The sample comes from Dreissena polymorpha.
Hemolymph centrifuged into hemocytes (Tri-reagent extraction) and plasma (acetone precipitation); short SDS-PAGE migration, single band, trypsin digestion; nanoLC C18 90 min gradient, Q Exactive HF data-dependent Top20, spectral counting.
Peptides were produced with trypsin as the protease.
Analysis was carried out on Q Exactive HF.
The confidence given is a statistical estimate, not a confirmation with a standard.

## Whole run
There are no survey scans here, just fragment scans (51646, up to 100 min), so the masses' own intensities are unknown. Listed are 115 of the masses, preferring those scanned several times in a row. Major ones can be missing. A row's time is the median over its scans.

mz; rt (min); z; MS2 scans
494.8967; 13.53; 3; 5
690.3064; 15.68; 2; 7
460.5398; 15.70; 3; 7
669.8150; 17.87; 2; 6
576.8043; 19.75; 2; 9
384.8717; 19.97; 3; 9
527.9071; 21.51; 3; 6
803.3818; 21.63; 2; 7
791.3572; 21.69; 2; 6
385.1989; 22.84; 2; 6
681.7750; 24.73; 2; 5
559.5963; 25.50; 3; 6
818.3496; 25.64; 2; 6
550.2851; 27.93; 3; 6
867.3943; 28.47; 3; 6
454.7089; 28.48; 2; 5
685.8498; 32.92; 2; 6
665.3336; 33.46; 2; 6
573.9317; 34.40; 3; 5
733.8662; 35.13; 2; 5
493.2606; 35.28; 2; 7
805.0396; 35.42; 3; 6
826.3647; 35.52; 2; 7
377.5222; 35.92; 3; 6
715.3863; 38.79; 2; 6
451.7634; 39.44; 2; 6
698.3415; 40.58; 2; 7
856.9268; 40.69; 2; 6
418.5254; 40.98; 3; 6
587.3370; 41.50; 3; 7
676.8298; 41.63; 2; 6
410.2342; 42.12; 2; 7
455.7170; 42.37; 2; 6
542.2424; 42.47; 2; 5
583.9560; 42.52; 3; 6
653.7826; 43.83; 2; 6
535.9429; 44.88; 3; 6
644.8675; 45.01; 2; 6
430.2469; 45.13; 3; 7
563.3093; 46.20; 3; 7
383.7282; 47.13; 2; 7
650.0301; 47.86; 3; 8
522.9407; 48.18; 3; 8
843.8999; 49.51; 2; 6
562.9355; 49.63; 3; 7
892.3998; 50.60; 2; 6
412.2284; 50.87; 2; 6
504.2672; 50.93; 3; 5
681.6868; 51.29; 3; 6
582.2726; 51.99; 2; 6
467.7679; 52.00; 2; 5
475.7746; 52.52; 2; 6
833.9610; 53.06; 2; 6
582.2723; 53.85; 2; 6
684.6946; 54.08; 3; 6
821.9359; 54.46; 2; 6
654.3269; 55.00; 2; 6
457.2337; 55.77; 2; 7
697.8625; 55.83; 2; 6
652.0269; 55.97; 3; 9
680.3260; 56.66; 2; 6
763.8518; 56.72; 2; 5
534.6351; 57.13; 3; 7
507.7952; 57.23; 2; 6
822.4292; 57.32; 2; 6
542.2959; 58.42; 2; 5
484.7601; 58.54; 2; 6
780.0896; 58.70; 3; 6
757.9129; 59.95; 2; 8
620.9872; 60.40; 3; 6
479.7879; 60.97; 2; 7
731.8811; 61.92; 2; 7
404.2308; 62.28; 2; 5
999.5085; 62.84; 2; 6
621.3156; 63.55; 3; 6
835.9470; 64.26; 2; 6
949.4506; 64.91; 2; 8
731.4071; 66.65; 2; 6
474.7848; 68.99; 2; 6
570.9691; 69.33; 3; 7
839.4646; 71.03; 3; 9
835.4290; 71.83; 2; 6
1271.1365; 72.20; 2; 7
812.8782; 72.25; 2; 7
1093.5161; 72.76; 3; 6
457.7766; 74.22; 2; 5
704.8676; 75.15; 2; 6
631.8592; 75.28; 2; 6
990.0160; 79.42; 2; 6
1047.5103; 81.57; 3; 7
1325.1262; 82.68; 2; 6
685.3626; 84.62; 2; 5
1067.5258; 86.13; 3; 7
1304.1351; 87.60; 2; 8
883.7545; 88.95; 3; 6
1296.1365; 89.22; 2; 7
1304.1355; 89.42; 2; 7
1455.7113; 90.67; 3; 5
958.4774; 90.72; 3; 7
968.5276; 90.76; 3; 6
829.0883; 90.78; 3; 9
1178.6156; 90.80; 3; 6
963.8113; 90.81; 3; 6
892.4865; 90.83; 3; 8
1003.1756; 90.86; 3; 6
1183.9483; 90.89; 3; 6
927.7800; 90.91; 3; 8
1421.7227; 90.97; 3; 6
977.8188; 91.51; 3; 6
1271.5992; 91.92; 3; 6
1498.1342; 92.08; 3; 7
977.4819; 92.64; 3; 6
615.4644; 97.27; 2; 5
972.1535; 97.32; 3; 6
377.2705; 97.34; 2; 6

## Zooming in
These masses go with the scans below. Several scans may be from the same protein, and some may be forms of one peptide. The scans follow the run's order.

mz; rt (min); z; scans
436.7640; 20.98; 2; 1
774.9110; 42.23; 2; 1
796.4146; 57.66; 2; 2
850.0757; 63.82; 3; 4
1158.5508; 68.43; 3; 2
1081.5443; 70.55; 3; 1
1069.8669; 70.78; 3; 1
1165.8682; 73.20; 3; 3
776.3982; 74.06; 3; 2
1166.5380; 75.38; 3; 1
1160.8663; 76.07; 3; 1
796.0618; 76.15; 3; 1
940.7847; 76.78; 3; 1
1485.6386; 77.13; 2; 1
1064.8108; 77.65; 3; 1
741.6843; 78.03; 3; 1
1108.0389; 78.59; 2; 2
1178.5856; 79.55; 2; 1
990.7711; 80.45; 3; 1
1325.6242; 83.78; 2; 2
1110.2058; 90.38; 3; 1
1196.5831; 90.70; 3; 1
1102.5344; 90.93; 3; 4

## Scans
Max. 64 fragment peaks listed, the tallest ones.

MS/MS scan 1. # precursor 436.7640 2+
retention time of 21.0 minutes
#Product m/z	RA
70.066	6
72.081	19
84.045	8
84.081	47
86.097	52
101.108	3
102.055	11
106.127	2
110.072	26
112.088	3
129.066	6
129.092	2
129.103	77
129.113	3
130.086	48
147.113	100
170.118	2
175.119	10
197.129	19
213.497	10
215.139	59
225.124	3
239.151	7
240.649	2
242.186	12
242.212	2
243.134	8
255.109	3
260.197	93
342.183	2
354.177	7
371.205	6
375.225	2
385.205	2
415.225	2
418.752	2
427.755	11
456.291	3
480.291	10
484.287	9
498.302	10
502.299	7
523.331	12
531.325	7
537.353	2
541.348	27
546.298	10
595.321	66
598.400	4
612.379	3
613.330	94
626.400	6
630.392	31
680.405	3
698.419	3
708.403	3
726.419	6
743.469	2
Shortlist:
1. EIVRDIK | almost certain, 99%
Protein: Actin (DPMN_090958, A0A9D4QYS5)
Labelled peaks: {"V immonium": 72.081, "E-H2O immonium": 84.045, "K-NH3 immonium": 84.081, "L/I immonium": 86.097, "K immonium": 101.108, "a1": 102.055, "R-NH3 immonium": 112.088, "y1-H2O": 129.103, "R immonium": 129.113, "y1-NH3": 130.086, "y1": 147.113, "a2": 215.139, "b2-H2O": 225.124, "b4-H2O(2+)": 240.649, "y2-H2O": 242.186, "b2": 243.134, "y2": 260.197, "int(VRD)": 371.205, "y3": 375.225, "prec-H2O(2+)": 427.755, "b4-H2O": 480.291, "int(IVRD)": 484.287, "b4": 498.302, "y4": 531.325, "b5-H2O": 595.321, "y5-H2O": 612.379, "b5": 613.330, "y5": 630.392, "a6": 698.419, "b6-H2O": 708.403, "b6": 726.419}

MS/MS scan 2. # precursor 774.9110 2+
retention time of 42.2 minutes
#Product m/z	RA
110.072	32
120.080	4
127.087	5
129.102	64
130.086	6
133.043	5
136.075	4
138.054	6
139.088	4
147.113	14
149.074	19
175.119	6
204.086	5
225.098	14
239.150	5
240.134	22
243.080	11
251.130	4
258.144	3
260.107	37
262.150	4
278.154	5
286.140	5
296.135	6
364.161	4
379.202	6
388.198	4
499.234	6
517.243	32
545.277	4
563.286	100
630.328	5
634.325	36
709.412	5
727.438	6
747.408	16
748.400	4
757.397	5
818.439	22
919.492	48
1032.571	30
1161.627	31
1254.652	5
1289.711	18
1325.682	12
Shortlist:
1. MQKEITALAPSTMK | almost certain, 99%
Protein: a variant or close relative of Actin (DPMN_090958, A0A9D4QYS5)
Labelled peaks: {"y1-H2O": 129.102, "y1-NH3": 130.086, "y1": 147.113, "int(KE-H2O)": 240.134, "b2-NH3": 243.080, "int(KE)": 258.144, "b2": 260.107, "y2": 278.154, "int(PST)": 286.140, "y3": 379.202, "b3": 388.198, "b4-H2O": 499.234, "b4": 517.243, "y5-H2O": 545.277, "y5": 563.286, "b5": 630.328, "y6": 634.325, "y7": 747.408, "y8": 818.439, "y9": 919.492, "y10": 1032.571, "y11": 1161.627, "b12-NH3": 1254.652, "y12": 1289.711}

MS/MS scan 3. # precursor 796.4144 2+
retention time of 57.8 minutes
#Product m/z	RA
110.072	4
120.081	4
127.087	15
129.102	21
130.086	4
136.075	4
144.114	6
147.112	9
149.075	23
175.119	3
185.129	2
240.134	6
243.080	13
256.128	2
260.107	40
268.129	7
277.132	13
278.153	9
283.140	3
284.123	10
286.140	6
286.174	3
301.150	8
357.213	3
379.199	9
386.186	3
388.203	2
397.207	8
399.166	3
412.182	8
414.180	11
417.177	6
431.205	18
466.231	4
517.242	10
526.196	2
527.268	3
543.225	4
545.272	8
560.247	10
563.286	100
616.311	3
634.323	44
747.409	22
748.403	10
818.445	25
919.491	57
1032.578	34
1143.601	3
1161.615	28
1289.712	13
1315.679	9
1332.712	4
Against scan 2, this peptide measures about 43.01 Da heavier. Recurring here: that scan's y3, y5, y6, y7, y8, y9, y10 and y11. Shifted by that mass: that scan's b3 to 431.205, b4 to 560.247, y12 to 1332.712.
Shortlist:
1. MQK[Carbamyl]EITALAPSTMK | highly likely, 90%
Protein: a variant or close relative of Actin (DPMN_090958, A0A9D4QYS5)
Labelled peaks: {"y1-H2O": 129.102, "y1-NH3": 130.086, "y1": 147.112, "int(AL)": 185.129, "b2-NH3": 243.080, "int(APS)": 256.128, "b2": 260.107, "int(PST-H2O)": 268.129, "y2": 278.153, "int(K[Carbamyl]E-H2O)": 283.140, "int(PST)": 286.140, "int(ITA)": 286.174, "int(K[Carbamyl]E)": 301.150, "int(TALA)": 357.213, "y3": 379.199, "b3-NH3": 414.180, "int(PSTM)": 417.177, "b3": 431.205, "y4": 466.231, "b4-NH3": 543.225, "y5-H2O": 545.272, "b4": 560.247, "y5": 563.286, "y6-H2O": 616.311, "y6": 634.323, "y7": 747.409, "y8": 818.445, "y9": 919.491, "y10": 1032.578, "y11-H2O": 1143.601, "y11": 1161.615, "y12-NH3": 1315.679, "y12": 1332.712}

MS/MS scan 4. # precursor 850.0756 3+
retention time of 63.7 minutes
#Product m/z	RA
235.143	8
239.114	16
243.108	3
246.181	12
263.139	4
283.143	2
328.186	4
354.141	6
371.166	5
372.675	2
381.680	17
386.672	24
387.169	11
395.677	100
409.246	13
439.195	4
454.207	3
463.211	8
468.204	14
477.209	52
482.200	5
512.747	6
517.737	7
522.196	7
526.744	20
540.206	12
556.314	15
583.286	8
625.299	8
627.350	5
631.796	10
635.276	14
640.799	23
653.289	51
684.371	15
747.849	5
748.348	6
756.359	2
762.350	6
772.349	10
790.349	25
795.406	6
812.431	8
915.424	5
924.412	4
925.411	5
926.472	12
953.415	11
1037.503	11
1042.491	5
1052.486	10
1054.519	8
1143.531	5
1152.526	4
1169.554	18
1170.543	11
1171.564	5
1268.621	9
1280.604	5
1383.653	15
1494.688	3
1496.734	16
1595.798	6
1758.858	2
Shortlist: no reliable match

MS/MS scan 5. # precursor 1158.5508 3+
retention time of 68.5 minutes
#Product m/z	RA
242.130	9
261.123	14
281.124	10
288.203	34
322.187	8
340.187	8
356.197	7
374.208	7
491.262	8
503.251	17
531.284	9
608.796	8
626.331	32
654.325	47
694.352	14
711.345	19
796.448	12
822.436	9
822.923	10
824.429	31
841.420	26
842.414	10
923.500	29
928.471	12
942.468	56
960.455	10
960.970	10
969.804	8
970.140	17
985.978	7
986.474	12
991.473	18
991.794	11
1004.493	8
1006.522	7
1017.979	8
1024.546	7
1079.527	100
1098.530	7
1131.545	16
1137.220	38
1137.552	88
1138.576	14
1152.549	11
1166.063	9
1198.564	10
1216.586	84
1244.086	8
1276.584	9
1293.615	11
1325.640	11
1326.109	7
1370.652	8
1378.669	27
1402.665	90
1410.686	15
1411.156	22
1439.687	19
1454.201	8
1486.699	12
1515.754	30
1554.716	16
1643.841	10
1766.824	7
Shortlist:
1. YPIE[Methyl]HGIVTNWDDM[Oxidation]EKIWHHTFYNELR | more likely than not, 80%
2. another sequence or form | less likely, 20%
Protein: Actin (DPMN_090958, A0A9D4QYS5), if the peptide is right
Labelled peaks: {"b2": 261.123, "int(E[Methyl]H)": 281.124, "y2": 288.203, "b3-H2O": 356.197, "b3": 374.208, "int(PIE[Methyl]H)": 491.262, "y4": 531.284, "y9(2+)": 608.796, "a5": 626.331, "b5": 654.325, "y5": 694.352, "b6": 711.345, "b7": 824.429, "y6": 841.420, "b8": 923.500, "y7": 942.468, "y15-CH4SO(2+)": 985.978, "y15-CH4SO(2+) 13C": 986.474, "y15(2+)": 1017.979, "b9": 1024.546, "y8": 1079.527, "prec-CH4SO(3+)": 1137.220, "prec-CH4SO(3+) 13C": 1137.552, "prec-H2O(3+)": 1152.549, "y9": 1216.586, "y10": 1402.665, "b12": 1439.687, "y11": 1515.754, "b13": 1554.716, "y12": 1643.841}

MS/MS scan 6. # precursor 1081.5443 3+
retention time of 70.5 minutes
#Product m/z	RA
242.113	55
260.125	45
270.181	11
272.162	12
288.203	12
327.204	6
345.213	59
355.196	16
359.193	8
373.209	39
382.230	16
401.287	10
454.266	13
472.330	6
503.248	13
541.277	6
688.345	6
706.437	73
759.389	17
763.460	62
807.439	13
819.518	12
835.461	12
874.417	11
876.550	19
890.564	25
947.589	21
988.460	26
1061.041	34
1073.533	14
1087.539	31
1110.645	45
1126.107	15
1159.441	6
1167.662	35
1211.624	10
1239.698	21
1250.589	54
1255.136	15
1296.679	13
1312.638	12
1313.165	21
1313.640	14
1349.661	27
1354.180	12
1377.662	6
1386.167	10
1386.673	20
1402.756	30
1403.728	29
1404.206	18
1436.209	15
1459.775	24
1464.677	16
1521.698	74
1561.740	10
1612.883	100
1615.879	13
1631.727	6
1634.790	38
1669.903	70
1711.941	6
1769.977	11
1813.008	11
Shortlist:
1. TTGIVM[Oxidation]DSGDGVSHTVPIYEGYALPH[Carbamidomethyl]AILR | less likely, 35%
2. TTGIVM[Oxidation]DSGDGVSH[Carbamidomethyl]TVPIYEGYALPHAILR | less likely, 30%
3. another sequence or form | less likely, 35%
Protein: Actin (DPMN_090958, A0A9D4QYS5), if the peptide is right
Labelled peaks (top candidate): {"b3-H2O": 242.113, "b3": 260.125, "int(GIV)": 270.181, "int(TGI)": 272.162, "y2": 288.203, "a4": 345.213, "b4-H2O": 355.196, "b4": 373.209, "y6(2+)": 382.230, "y3": 401.287, "b5-H2O": 454.266, "y4": 472.330, "int(PIYE)": 503.248, "y6": 763.460, "y14(2+)": 835.461, "y7": 876.550, "y8": 947.589, "y9": 1110.645, "y10": 1167.662, "y22(2+)": 1211.624, "y23(2+)": 1255.136, "y24(2+)": 1312.638, "y25-NH3(2+)": 1377.662, "b26(2+)": 1386.167, "b26(2+) 13C": 1386.673, "y12": 1459.775, "y14": 1669.903}

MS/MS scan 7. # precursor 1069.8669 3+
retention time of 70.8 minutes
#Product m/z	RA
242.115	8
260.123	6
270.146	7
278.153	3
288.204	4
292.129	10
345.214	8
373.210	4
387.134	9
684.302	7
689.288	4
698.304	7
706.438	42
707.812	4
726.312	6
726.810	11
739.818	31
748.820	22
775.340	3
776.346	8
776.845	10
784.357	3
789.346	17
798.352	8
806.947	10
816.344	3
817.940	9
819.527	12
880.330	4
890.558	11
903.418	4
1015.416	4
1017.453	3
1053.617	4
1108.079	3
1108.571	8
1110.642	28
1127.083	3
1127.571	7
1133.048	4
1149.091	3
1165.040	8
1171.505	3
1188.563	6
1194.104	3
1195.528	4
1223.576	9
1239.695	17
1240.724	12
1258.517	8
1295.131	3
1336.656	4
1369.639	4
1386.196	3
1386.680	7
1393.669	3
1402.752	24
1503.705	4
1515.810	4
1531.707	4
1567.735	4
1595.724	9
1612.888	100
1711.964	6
Shortlist:
1. TTGIVM[Oxidation]DSGDGVSHTVPIYEGYALPHAILR plus a sodium ion in place of a proton (+21.982 Da), site not determined | highly likely, 90%
Protein: Actin (DPMN_090958, A0A9D4QYS5)
Labelled peaks: {"b3-H2O": 242.115, "b3": 260.123, "y2": 288.204, "int(GYA)": 292.129, "y6-NH3(2+)": 345.214, "b4": 373.210, "b14-H2O(2+)": 689.288, "b14(2+)": 698.304, "y6": 706.438, "b15-H2O(2+)": 739.818, "b15(2+)": 748.820, "b16-H2O(2+)": 789.346, "b16(2+)": 798.352, "y14(2+)": 806.947, "y7": 819.527, "y8": 890.558, "b18(2+)": 903.418, "b10": 1015.416, "y9": 1053.617, "y10": 1110.642, "b12": 1171.505, "y22(2+)": 1194.104, "y11": 1239.695, "b13": 1258.517, "y24(2+)": 1295.131, "y12": 1402.752, "y13": 1515.810, "b16-CH4SO": 1531.707, "b16": 1595.724, "y14": 1612.888, "y15": 1711.964}

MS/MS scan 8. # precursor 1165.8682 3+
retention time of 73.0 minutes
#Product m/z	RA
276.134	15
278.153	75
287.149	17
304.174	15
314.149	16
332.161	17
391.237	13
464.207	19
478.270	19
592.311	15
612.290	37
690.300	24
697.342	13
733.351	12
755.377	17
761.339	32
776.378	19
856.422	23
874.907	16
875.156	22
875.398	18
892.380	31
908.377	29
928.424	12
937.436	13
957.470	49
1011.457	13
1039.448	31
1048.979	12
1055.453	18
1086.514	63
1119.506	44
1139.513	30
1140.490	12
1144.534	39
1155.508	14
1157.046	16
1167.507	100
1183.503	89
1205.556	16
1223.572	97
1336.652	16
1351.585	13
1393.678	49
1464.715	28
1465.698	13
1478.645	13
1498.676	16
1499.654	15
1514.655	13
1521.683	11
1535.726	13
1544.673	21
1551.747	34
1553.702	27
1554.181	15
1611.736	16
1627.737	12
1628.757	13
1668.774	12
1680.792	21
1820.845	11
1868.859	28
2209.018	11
Shortlist:
1. FRC[Carbamidomethyl]PEAM[Oxidation]FQPSFLGMESAGIHETTYNSIMK | more likely than not, 70%
2. another sequence or form | less likely, 30%
Protein: Actin (DPMN_090958, A0A9D4QYS5), if the peptide is right
Labelled peaks: {"int(FQ)": 276.134, "y2": 278.153, "b2-NH3": 287.149, "b2": 304.174, "int(PSF-H2O)": 314.149, "int(PSF)": 332.161, "y3": 391.237, "b3": 464.207, "y4": 478.270, "y5": 592.311, "y10(2+)": 612.290, "b5": 690.300, "y12(2+)": 697.342, "y6": 755.377, "b6": 761.339, "y14(2+)": 776.378, "y7": 856.422, "b7": 908.377, "y8": 957.470, "b8": 1055.453, "y9": 1086.514, "b9-CH4SO": 1119.506, "prec-CH4SO(3+)": 1144.534, "a9": 1155.508, "y21(2+)": 1157.046, "b9": 1183.503, "y10": 1223.572, "y11": 1336.652, "y12": 1393.678, "y13": 1464.715, "b12": 1514.655, "b27-NH3(2+)": 1544.673, "y14": 1551.747, "b13": 1627.737, "y15": 1680.792, "y17": 1868.859, "b20-CH4SO": 2209.018}

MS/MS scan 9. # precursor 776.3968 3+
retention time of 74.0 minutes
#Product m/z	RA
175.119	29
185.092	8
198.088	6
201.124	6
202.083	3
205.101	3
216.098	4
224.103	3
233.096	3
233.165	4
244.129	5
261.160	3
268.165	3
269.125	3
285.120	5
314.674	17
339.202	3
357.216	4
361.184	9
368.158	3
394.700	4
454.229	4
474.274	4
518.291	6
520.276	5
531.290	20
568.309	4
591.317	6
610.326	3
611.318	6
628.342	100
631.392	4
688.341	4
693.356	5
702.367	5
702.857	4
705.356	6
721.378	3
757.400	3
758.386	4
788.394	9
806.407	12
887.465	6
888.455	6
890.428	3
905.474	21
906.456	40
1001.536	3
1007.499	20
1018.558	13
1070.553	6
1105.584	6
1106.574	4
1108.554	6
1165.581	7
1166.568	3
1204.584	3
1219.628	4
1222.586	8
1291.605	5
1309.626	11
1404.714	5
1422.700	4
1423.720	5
Shortlist:
1. KDLYANTVLSGGTTMFPGIADR | almost certain, 99%
Protein: a variant or close relative of Actin (DPMN_090958, A0A9D4QYS5)
Labelled peaks: {"y1": 175.119, "int(NT-H2O)": 198.088, "int(TV)": 201.124, "int(SGG)": 202.083, "int(TM-CO)": 205.101, "int(NT)": 216.098, "int(TM)": 233.096, "b2": 244.129, "int(PGI)": 268.165, "y6(2+)": 314.674, "b3-H2O": 339.202, "b3": 357.216, "y3": 361.184, "b7-H2O(2+)": 394.700, "int(PGIAD)": 454.229, "y4": 474.274, "b4": 520.276, "y5": 531.290, "b5": 591.317, "b12(2+)": 610.326, "y6-NH3": 611.318, "y6": 628.342, "b6-NH3": 688.341, "b14-H2O(2+)": 702.367, "b14-NH3(2+)": 702.857, "b6": 705.356, "y7-H2O": 757.400, "y7-NH3": 758.386, "b7-H2O": 788.394, "b7": 806.407, "b8-H2O": 887.465, "b8-NH3": 888.455, "b17-NH3(2+)": 890.428, "b8": 905.474, "y8": 906.456, "b9-NH3": 1001.536, "y9": 1007.499, "b9": 1018.558, "b10": 1105.584, "y10": 1108.554, "y11": 1165.581, "y12-H2O": 1204.584, "b12": 1219.628, "y12": 1222.586, "y13-H2O": 1291.605, "y13": 1309.626, "b14-NH3": 1404.714, "y14": 1422.700}

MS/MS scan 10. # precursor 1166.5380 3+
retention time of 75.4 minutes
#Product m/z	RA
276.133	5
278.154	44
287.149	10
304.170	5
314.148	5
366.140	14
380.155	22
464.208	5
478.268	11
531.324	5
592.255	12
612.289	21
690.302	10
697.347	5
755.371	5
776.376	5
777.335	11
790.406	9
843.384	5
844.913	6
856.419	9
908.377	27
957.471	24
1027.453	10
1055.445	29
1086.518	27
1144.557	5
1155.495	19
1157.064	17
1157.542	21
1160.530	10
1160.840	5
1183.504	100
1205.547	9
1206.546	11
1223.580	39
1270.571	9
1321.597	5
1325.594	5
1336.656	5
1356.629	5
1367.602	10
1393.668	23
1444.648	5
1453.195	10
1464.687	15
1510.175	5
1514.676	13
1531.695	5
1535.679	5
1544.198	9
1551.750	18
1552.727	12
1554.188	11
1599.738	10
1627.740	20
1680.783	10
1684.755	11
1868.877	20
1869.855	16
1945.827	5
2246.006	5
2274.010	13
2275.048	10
Shortlist:
1. FRC[Carbamidomethyl]PESMFQPSFLGMESAGIHETTYNSIMK isolated at M+2 | almost certain, 98%
Protein: a variant or close relative of Actin (DPMN_090958, A0A9D4QYS5)
Labelled peaks: {"int(FQ)": 276.133, "y2": 278.154, "b2-NH3": 287.149, "b3": 464.208, "y4": 478.268, "b9(2+)": 592.255, "y10(2+)": 612.289, "b5": 690.302, "y12(2+)": 697.347, "y6": 755.371, "y14(2+)": 776.376, "b6": 777.335, "y7": 856.419, "b7": 908.377, "y8": 957.471, "a8": 1027.453, "b8": 1055.445, "y9": 1086.518, "y21(2+)": 1157.064, "b9": 1183.504, "b21(2+)": 1205.547, "y10-NH3": 1206.546, "y10": 1223.580, "y11": 1336.656, "b11": 1367.602, "y12": 1393.668, "b12": 1514.676, "b27-H2O(2+)": 1544.198, "y14": 1551.750, "a13": 1599.738, "b13": 1627.740, "y15": 1680.783, "b14": 1684.755, "y17": 1868.877}

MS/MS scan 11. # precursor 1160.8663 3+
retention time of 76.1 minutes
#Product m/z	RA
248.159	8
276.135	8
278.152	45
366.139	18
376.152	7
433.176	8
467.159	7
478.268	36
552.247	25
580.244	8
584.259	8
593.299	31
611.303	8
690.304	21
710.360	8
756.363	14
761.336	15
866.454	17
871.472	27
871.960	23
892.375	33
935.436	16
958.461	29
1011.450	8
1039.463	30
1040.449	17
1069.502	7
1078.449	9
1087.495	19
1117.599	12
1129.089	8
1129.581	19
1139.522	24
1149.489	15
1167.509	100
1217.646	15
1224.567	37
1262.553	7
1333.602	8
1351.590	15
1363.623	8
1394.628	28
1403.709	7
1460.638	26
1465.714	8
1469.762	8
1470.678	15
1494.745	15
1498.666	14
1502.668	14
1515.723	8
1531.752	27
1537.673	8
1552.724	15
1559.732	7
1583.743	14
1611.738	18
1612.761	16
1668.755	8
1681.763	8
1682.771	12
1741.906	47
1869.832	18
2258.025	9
Shortlist:
1. FRC[Carbamidomethyl]PEAMFQPSFLGMESAGIHETTYN[Deamidated]SIMK | almost certain, 99%
Protein: Actin (DPMN_090958, A0A9D4QYS5)
Labelled peaks: {"int(FQ)": 276.135, "y2": 278.152, "y4": 478.268, "b9(2+)": 584.259, "y5": 593.299, "b5": 690.304, "y6": 756.363, "b6": 761.336, "b7": 892.375, "y17(2+)": 935.436, "y8": 958.461, "a8": 1011.450, "b8": 1039.463, "y9-H2O": 1069.502, "y9": 1087.495, "b9-H2O": 1149.489, "b9": 1167.509, "y10": 1224.567, "b11-H2O": 1333.602, "b11": 1351.590, "y26(2+)": 1460.638, "y13": 1465.714, "b12": 1498.666, "y14": 1552.724, "a13": 1583.743, "b13": 1611.738, "b14": 1668.755, "y15": 1681.763, "y15 13C": 1682.771, "y17": 1869.832}

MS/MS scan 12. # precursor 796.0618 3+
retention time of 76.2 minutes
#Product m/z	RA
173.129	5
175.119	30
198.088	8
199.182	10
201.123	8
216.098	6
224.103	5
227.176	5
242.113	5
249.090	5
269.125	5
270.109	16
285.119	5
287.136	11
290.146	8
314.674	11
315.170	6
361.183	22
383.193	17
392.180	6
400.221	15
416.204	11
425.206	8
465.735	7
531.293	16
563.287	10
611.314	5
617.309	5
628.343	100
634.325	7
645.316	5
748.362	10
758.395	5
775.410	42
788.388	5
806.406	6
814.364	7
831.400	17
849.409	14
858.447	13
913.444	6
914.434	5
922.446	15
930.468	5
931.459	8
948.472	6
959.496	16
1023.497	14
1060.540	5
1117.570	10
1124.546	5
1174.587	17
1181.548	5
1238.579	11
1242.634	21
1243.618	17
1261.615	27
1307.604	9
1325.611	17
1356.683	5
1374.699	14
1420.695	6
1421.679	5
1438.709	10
Against scan 9, this peptide measures about 58.99 Da heavier. Shared peaks include that scan's y1, y3, y5, y6 and y6(2+).
Shortlist:
1. [Carbamyl]-KDLYANTVLSGGTTM[Oxidation]FPGIADR | more likely than not, 80%
2. K[Carbamyl]DLYANTVLSGGTTM[Oxidation]FPGIADR | less likely, 10%
Protein: a variant or close relative of Actin (DPMN_090958, A0A9D4QYS5)
Labelled peaks (top candidate): {"int(TV-CO)": 173.129, "y1": 175.119, "int(NT-H2O)": 198.088, "int(TV)": 201.123, "int(NT)": 216.098, "int(TM[Oxidation])": 249.090, "b2-H2O": 269.125, "b2-NH3": 270.109, "b2": 287.136, "y2": 290.146, "y6(2+)": 314.674, "y3": 361.183, "b3-NH3": 383.193, "int(DLY)": 392.180, "b3": 400.221, "b7-H2O(2+)": 416.204, "b7(2+)": 425.206, "b8-H2O(2+)": 465.735, "y5": 531.293, "b4": 563.287, "y6-NH3": 611.314, "y6": 628.343, "b5": 634.325, "b6": 748.362, "y7-NH3": 758.395, "y7": 775.410, "b7-H2O": 831.400, "b7": 849.409, "y8-CH4SO": 858.447, "y8": 922.446, "b8-H2O": 930.468, "b8-NH3": 931.459, "b8": 948.472, "y9-CH4SO": 959.496, "y9": 1023.497, "y10-CH4SO": 1060.540, "y11-CH4SO": 1117.570, "y10": 1124.546, "y12-CH4SO": 1174.587, "y11": 1181.548, "y12": 1238.579, "y13-CH4SO": 1261.615, "y13-H2O": 1307.604, "y13": 1325.611, "y14-CH4SO": 1374.699, "y14-H2O": 1420.695, "y14-NH3": 1421.679, "y14": 1438.709}

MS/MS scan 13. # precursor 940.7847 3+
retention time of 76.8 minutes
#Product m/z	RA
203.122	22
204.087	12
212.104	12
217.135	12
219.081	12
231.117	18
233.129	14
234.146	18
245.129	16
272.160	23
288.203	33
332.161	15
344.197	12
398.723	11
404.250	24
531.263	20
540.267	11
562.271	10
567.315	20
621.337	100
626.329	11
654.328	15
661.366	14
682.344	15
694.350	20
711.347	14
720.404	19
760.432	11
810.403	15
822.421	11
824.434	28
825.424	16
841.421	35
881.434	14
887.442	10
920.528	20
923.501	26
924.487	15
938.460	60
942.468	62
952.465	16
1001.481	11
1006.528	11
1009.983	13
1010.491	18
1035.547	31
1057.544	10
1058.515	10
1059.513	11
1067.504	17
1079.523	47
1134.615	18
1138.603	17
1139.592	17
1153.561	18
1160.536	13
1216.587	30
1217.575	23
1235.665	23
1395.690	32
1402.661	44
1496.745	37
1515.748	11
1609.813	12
Shortlist:
1. GIVTNW[Oxidation]DDMEKIWHHTFYNELR | highly likely, 90%
Protein: Actin (DPMN_090958, A0A9D4QYS5)
Labelled peaks: {"y2": 288.203, "y8-H2O(2+)": 531.263, "y8(2+)": 540.267, "y5": 694.350, "y12(2+)": 822.421, "y6": 841.421, "y7": 942.468, "y14(2+)": 952.465, "y15(2+)": 1009.983, "y15(2+) 13C": 1010.491, "y16(2+)": 1067.504, "y8": 1079.523, "y9": 1216.587, "y10": 1402.661, "y11": 1515.748}

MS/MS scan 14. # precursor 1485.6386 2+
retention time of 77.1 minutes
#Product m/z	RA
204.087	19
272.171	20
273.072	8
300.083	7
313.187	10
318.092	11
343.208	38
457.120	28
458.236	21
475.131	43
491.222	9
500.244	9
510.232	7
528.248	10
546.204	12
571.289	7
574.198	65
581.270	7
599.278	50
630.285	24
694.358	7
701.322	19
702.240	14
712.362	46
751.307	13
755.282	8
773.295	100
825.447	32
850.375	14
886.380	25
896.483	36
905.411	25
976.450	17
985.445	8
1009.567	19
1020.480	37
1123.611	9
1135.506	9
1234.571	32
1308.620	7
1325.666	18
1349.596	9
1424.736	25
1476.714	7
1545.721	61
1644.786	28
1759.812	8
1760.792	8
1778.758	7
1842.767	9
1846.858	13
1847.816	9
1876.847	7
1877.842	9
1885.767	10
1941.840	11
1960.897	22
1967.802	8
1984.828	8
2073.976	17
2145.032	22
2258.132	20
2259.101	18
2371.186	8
Shortlist:
1. C[Carbamidomethyl]DDSDVAALVVDNGSGMC[Carbamidomethyl]KAGFAGDDAPR | highly likely, 90%
Protein: a variant or close relative of Actin (DPMN_090958, A0A9D4QYS5)
Labelled peaks: {"y2": 272.171, "y3": 343.208, "y4": 458.236, "y6": 630.285, "y7": 701.322, "y9": 905.411, "y10": 976.450}

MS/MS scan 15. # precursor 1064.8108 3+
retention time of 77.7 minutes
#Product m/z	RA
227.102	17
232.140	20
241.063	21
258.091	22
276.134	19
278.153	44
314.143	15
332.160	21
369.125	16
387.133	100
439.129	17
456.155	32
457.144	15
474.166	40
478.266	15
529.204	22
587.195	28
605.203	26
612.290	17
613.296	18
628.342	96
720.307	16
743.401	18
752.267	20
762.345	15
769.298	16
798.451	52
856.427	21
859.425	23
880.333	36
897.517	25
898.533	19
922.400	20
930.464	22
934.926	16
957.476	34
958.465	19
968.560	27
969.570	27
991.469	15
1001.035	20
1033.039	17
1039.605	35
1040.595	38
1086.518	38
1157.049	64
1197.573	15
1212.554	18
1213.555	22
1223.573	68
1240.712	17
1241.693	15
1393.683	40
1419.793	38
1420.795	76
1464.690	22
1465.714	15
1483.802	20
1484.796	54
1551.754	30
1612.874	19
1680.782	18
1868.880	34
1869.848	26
Shortlist:
1. C[Carbamidomethyl]PESMFQPSFLGMESAGIHETTYNSIMK | almost certain, 98%
Protein: a variant or close relative of Actin (DPMN_090958, A0A9D4QYS5)
Labelled peaks: {"int(PE)": 227.102, "b2": 258.091, "int(FQ)": 276.134, "y2": 278.153, "int(PSF)": 332.160, "b3-H2O": 369.125, "b3": 387.133, "b4-H2O": 456.155, "b4": 474.166, "y4": 478.266, "b5-H2O": 587.195, "b5": 605.203, "y10(2+)": 612.290, "b6": 752.267, "y7": 856.427, "b7": 880.333, "y17(2+)": 934.926, "y8": 957.476, "y18(2+)": 991.469, "y9": 1086.518, "y21(2+)": 1157.049, "y22-NH3(2+)": 1212.554, "y10": 1223.573, "y12": 1393.683, "y13": 1464.690, "y14": 1551.754, "y15": 1680.782, "y17": 1868.880}

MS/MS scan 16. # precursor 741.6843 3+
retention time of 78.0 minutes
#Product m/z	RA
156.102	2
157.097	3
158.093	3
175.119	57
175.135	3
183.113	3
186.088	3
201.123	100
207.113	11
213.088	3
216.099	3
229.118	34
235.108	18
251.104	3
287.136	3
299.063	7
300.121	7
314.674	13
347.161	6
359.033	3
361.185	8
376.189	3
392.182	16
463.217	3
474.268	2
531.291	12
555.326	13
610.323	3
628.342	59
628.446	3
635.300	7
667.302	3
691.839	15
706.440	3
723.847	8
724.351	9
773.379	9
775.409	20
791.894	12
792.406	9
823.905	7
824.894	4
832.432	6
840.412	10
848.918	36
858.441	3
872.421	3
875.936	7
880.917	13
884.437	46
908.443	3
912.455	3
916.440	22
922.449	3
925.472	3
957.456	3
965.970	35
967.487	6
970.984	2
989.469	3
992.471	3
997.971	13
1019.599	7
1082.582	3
Shortlist: no reliable match

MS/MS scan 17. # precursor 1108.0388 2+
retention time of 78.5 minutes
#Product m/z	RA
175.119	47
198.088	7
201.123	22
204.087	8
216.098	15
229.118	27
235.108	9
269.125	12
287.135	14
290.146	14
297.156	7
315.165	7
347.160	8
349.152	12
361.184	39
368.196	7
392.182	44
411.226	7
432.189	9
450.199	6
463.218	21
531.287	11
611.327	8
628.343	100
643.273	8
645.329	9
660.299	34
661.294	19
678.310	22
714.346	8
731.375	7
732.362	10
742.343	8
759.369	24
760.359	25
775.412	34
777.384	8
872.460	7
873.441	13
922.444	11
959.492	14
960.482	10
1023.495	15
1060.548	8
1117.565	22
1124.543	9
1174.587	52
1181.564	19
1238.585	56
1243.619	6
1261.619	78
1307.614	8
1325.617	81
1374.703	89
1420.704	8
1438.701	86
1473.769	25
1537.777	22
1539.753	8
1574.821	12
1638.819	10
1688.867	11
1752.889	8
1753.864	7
Compared with scan 9, the neutral mass is about 112.11 Da lighter. Recurring here: that scan's y1, y3, y5 and y6.
Shortlist:
1. DLYANTVLSGGTTM[Oxidation]FPGIADR | almost certain, 99%
Protein: a variant or close relative of Actin (DPMN_090958, A0A9D4QYS5)
Labelled peaks: {"y1": 175.119, "int(NT-H2O)": 198.088, "a2": 201.123, "int(NT)": 216.098, "b2": 229.118, "int(YA)": 235.108, "int(ANT-H2O)": 269.125, "int(ANT)": 287.135, "y2": 290.146, "int(NTV-H2O)": 297.156, "int(NTV)": 315.165, "int(YAN)": 349.152, "y3": 361.184, "b3": 392.182, "int(YANT)": 450.199, "b4": 463.218, "y5": 531.287, "y6": 628.343, "b6-H2O": 660.299, "b6": 678.310, "b7-H2O": 759.369, "b7-NH3": 760.359, "y7": 775.412, "b7": 777.384, "b8-H2O": 872.460, "b8-NH3": 873.441, "y8": 922.444, "b9-H2O": 959.492, "y9": 1023.495, "y10-CH4SO": 1060.548, "y11-CH4SO": 1117.565, "y10": 1124.543, "y12-CH4SO": 1174.587, "y11": 1181.564, "y12": 1238.585, "y13-CH4SO": 1261.619, "y13-H2O": 1307.614, "y13": 1325.617, "y14-CH4SO": 1374.703, "y14": 1438.701, "y15-CH4SO": 1473.769, "y15": 1537.777, "y16-CH4SO": 1574.821, "y16": 1638.819, "y17-CH4SO": 1688.867}

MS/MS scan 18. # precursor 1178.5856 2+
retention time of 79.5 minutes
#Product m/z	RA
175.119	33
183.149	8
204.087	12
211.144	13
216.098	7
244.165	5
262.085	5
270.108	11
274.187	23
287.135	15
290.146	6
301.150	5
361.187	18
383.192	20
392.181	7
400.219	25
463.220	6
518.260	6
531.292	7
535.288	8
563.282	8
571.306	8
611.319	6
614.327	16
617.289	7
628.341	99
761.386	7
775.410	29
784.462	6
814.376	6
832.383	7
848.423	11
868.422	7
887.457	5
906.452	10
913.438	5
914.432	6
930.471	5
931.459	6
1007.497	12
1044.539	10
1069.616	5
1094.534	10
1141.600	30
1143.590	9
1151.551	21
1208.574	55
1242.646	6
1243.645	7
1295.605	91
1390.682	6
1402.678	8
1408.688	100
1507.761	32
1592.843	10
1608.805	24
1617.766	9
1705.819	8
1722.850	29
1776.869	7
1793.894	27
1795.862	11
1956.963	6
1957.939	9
Shortlist:
1. [Carbamyl]-KDLYANTVLSGGSTMFPGIADR | more likely than not, 75%
2. K[Carbamyl]DLYANTVLSGGSTMFPGIADR | less likely, 15%
Protein: a variant or close relative of Actin (DPMN_090958, A0A9D4QYS5)
Labelled peaks (top candidate): {"y1": 175.119, "int(NT)": 216.098, "b2-NH3": 270.108, "b2": 287.135, "y2": 290.146, "y3": 361.187, "b3-NH3": 383.192, "int(DLY)": 392.181, "b3": 400.219, "int(DLYA)": 463.220, "y5": 531.292, "a4": 535.288, "b4": 563.282, "y6-NH3": 611.319, "b5-NH3": 617.289, "y6": 628.341, "y7": 775.410, "b7-NH3": 832.383, "y8": 906.452, "b17(2+)": 913.438, "b8-H2O": 930.471, "b8-NH3": 931.459, "y9": 1007.497, "b9-NH3": 1044.539, "y10": 1094.534, "y11": 1151.551, "y12": 1208.574, "y13": 1295.605, "y14-H2O": 1390.682, "y14": 1408.688, "y15": 1507.761, "y16": 1608.805, "y17-NH3": 1705.819, "y17": 1722.850, "y18-NH3": 1776.869, "y18": 1793.894, "y19": 1956.963}

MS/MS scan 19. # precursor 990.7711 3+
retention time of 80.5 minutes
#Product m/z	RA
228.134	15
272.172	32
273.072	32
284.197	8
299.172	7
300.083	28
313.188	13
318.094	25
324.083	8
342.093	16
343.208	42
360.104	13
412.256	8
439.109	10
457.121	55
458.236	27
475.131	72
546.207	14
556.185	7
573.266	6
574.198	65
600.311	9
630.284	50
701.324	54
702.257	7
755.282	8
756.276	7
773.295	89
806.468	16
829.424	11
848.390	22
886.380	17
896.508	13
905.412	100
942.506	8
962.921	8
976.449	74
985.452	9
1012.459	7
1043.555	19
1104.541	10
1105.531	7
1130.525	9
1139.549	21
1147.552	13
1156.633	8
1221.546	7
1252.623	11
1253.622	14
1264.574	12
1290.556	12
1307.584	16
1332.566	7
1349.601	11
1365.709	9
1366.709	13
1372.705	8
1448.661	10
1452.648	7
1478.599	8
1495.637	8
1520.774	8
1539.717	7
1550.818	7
Same neutral mass as scan 14, in a different charge state, but 3 min later. The peaks in common include scan 14's y2, y3, y4, y6, y7, y9 and y10.
Shortlist:
1. C[Carbamidomethyl]DDSDVAALVVDNGSGMC[Carbamidomethyl]KAGFAGDDAPR | highly likely, 90%
Protein: a variant or close relative of Actin (DPMN_090958, A0A9D4QYS5)
Labelled peaks: {"y2": 272.172, "int(ALV)": 284.197, "int(DDS-H2O)": 300.083, "int(DDS)": 318.094, "y3": 343.208, "y4": 458.236, "y5": 573.266, "y6": 630.284, "y7": 701.324, "y8": 848.390, "y9": 905.412, "y19(2+)": 962.921, "y10": 976.449, "y20(2+)": 1012.459, "y11": 1104.541, "y12": 1264.574, "y14": 1452.648}

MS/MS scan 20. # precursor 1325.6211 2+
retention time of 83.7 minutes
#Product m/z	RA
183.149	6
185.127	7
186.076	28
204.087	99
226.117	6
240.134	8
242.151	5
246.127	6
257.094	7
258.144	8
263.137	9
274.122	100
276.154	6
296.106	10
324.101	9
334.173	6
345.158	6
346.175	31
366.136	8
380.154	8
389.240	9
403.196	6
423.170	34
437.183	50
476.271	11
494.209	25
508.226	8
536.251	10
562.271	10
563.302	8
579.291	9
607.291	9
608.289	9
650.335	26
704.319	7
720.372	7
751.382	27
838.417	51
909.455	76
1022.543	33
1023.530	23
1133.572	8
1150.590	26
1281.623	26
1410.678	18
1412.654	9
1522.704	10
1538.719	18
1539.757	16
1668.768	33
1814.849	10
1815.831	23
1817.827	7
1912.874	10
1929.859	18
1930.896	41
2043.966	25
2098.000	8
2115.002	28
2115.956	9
Shortlist:
1. LC[Carbamidomethyl]YVALDFEQ[Deamidated]EMQIASTSSSLEK | more likely than not, 70%
2. LC[Carbamidomethyl]YVALDFEQEMQIASTSSSLEK isolated at M+1 | less likely, 20%
Protein: Actin (DPMN_090958, A0A9D4QYS5)
Labelled peaks (top candidate): {"int(AL)": 185.127, "int(QI)": 242.151, "a2": 246.127, "y2-H2O": 258.144, "int(YV)": 263.137, "b2": 274.122, "y2": 276.154, "int(C[Carbamidomethyl]Y-CO)": 296.106, "int(C[Carbamidomethyl]Y)": 324.101, "int(YVA)": 334.173, "y3": 389.240, "int(C[Carbamidomethyl]YV)": 423.170, "b3": 437.183, "y4": 476.271, "int(C[Carbamidomethyl]YVA)": 494.209, "b4": 536.251, "y5": 563.302, "b5": 607.291, "y6": 650.335, "b6": 720.372, "y7": 751.382, "y8": 838.417, "y9": 909.455, "y10": 1022.543, "y11-NH3": 1133.572, "y11": 1150.590, "y12": 1281.623, "y13": 1410.678, "y14-NH3": 1522.704, "y15": 1668.768, "y16": 1815.831, "y17-H2O": 1912.874, "y17": 1930.896, "y18": 2043.966, "y19": 2115.002}

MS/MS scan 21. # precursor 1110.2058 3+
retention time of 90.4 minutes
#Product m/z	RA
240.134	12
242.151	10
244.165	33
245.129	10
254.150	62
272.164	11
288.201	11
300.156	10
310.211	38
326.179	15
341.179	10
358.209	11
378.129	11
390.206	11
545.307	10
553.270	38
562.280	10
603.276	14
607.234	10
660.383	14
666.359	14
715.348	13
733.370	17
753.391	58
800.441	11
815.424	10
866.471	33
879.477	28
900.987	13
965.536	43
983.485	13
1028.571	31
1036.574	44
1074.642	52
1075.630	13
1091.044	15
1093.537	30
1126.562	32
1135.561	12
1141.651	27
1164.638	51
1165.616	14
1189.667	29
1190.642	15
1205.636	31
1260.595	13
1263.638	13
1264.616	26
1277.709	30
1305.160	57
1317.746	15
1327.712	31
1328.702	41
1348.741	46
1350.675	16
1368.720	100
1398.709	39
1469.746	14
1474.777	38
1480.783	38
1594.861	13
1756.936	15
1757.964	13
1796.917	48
Shortlist:
1. MTQIM[Oxidation]FETFNC[Carbamidomethyl]PAMYVAIQAVLSLYASGR | about even, 55%
2. MTQIMFETFNC[Carbamidomethyl]PAM[Oxidation]YVAIQAVLSLYASGR | less likely, 30%
3. another sequence or form | less likely, 15%
Protein: Actin (DPMN_090958, A0A9D4QYS5)
Labelled peaks (top candidate): {"y4": 390.206, "y5": 553.270, "y6": 666.359, "y7": 753.391, "y8": 866.471, "y9": 965.536, "y10": 1036.574, "y11": 1164.638, "y12": 1277.709, "y13": 1348.741}

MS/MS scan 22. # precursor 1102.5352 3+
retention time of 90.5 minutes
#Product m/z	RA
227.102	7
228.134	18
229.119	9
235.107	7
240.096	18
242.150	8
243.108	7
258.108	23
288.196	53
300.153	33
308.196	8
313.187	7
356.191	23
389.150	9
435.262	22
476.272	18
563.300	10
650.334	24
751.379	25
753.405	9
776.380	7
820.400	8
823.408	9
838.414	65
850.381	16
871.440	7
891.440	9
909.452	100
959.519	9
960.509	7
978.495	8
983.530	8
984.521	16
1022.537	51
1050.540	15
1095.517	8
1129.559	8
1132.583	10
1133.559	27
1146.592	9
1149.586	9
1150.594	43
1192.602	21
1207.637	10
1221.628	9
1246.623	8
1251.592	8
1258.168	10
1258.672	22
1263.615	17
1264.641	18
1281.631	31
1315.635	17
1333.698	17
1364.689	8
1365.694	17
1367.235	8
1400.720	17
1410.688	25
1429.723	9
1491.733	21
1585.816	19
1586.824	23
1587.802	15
Shortlist: no reliable match

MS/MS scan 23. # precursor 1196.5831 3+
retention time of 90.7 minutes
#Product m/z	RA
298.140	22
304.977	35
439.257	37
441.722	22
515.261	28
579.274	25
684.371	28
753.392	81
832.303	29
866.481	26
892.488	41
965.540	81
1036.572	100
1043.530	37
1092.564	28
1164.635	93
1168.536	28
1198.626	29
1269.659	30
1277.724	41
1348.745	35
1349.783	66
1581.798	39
Shortlist:
1. EKMTQIMFETFNC[Carbamidomethyl]PAM[Oxidation]YVAIQAVLSLYASGR isolated at M+2 | less likely, 35%
2. EKMTQIM[Oxidation]FETFNC[Carbamidomethyl]PAMYVAIQAVLSLYASGR isolated at M+2 | less likely, 30%
3. EKM[Oxidation]TQIMFETFNC[Carbamidomethyl]PAMYVAIQAVLSLYASGR isolated at M+2 | less likely, 20%
4. another sequence or form | less likely, 15%
Protein: Actin (DPMN_090958, A0A9D4QYS5)
Labelled peaks (top candidate): {"y7": 753.392, "y8": 866.481, "y9": 965.540, "y10": 1036.572, "y19(2+)": 1043.530, "y11": 1164.635, "y12": 1277.724, "y13": 1348.745}

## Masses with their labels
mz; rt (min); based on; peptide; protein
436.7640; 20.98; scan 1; EIVRDIK; Actin (A0A9D4QYS5)
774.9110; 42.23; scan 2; MQKEITALAPSTMK; a variant or close relative of Actin (A0A9D4QYS5)
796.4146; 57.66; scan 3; MQK[Carbamyl]EITALAPSTMK; a variant or close relative of Actin (A0A9D4QYS5)
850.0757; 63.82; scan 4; unknown; -
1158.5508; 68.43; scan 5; YPIE[Methyl]HGIVTNWDDM[Oxidation]EKIWHHTFYNELR (uncertain); Actin (A0A9D4QYS5), if the peptide is right
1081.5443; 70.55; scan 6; TTGIVM[Oxidation]DSGDGVSHTVPIYEGYALPH[Carbamidomethyl]AILR (only a guess); Actin (A0A9D4QYS5), if the peptide is right
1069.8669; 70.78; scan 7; TTGIVM[Oxidation]DSGDGVSHTVPIYEGYALPHAILR plus a sodium ion in place of a proton (+21.982 Da), site not determined; Actin (A0A9D4QYS5)
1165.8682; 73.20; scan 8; FRC[Carbamidomethyl]PEAM[Oxidation]FQPSFLGMESAGIHETTYNSIMK (uncertain); Actin (A0A9D4QYS5), if the peptide is right
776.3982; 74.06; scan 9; KDLYANTVLSGGTTMFPGIADR; a variant or close relative of Actin (A0A9D4QYS5)
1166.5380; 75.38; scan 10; FRC[Carbamidomethyl]PESMFQPSFLGMESAGIHETTYNSIMK isolated at M+2; a variant or close relative of Actin (A0A9D4QYS5)
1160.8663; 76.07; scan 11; FRC[Carbamidomethyl]PEAMFQPSFLGMESAGIHETTYN[Deamidated]SIMK; Actin (A0A9D4QYS5)
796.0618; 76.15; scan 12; [Carbamyl]-KDLYANTVLSGGTTM[Oxidation]FPGIADR (site uncertain); a variant or close relative of Actin (A0A9D4QYS5)
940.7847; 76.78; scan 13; GIVTNW[Oxidation]DDMEKIWHHTFYNELR; Actin (A0A9D4QYS5)
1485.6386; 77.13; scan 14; C[Carbamidomethyl]DDSDVAALVVDNGSGMC[Carbamidomethyl]KAGFAGDDAPR; a variant or close relative of Actin (A0A9D4QYS5)
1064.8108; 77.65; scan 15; C[Carbamidomethyl]PESMFQPSFLGMESAGIHETTYNSIMK; a variant or close relative of Actin (A0A9D4QYS5)
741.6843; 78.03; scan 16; unknown; -
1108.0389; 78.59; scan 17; DLYANTVLSGGTTM[Oxidation]FPGIADR; a variant or close relative of Actin (A0A9D4QYS5)
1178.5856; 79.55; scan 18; [Carbamyl]-KDLYANTVLSGGSTMFPGIADR (site uncertain); a variant or close relative of Actin (A0A9D4QYS5)
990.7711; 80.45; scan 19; C[Carbamidomethyl]DDSDVAALVVDNGSGMC[Carbamidomethyl]KAGFAGDDAPR; a variant or close relative of Actin (A0A9D4QYS5)
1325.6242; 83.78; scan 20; LC[Carbamidomethyl]YVALDFEQ[Deamidated]EMQIASTSSSLEK (uncertain); Actin (A0A9D4QYS5)
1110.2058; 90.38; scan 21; MTQIM[Oxidation]FETFNC[Carbamidomethyl]PAMYVAIQAVLSLYASGR (site uncertain); Actin (A0A9D4QYS5)
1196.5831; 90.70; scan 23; EKMTQIMFETFNC[Carbamidomethyl]PAM[Oxidation]YVAIQAVLSLYASGR isolated at M+2 (site uncertain); Actin (A0A9D4QYS5)
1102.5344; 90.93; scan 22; unknown; -

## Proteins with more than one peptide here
- Scans 1, 2, 3, 7, 9, 10, 11, 12, 13, 14, 15, 17, 18, 19, 20, 21 and 23: 14 peptides of Actin (DPMN_090958, A0A9D4QYS5) or of its close relatives. Scans 5, 6 and 8 may belong here too.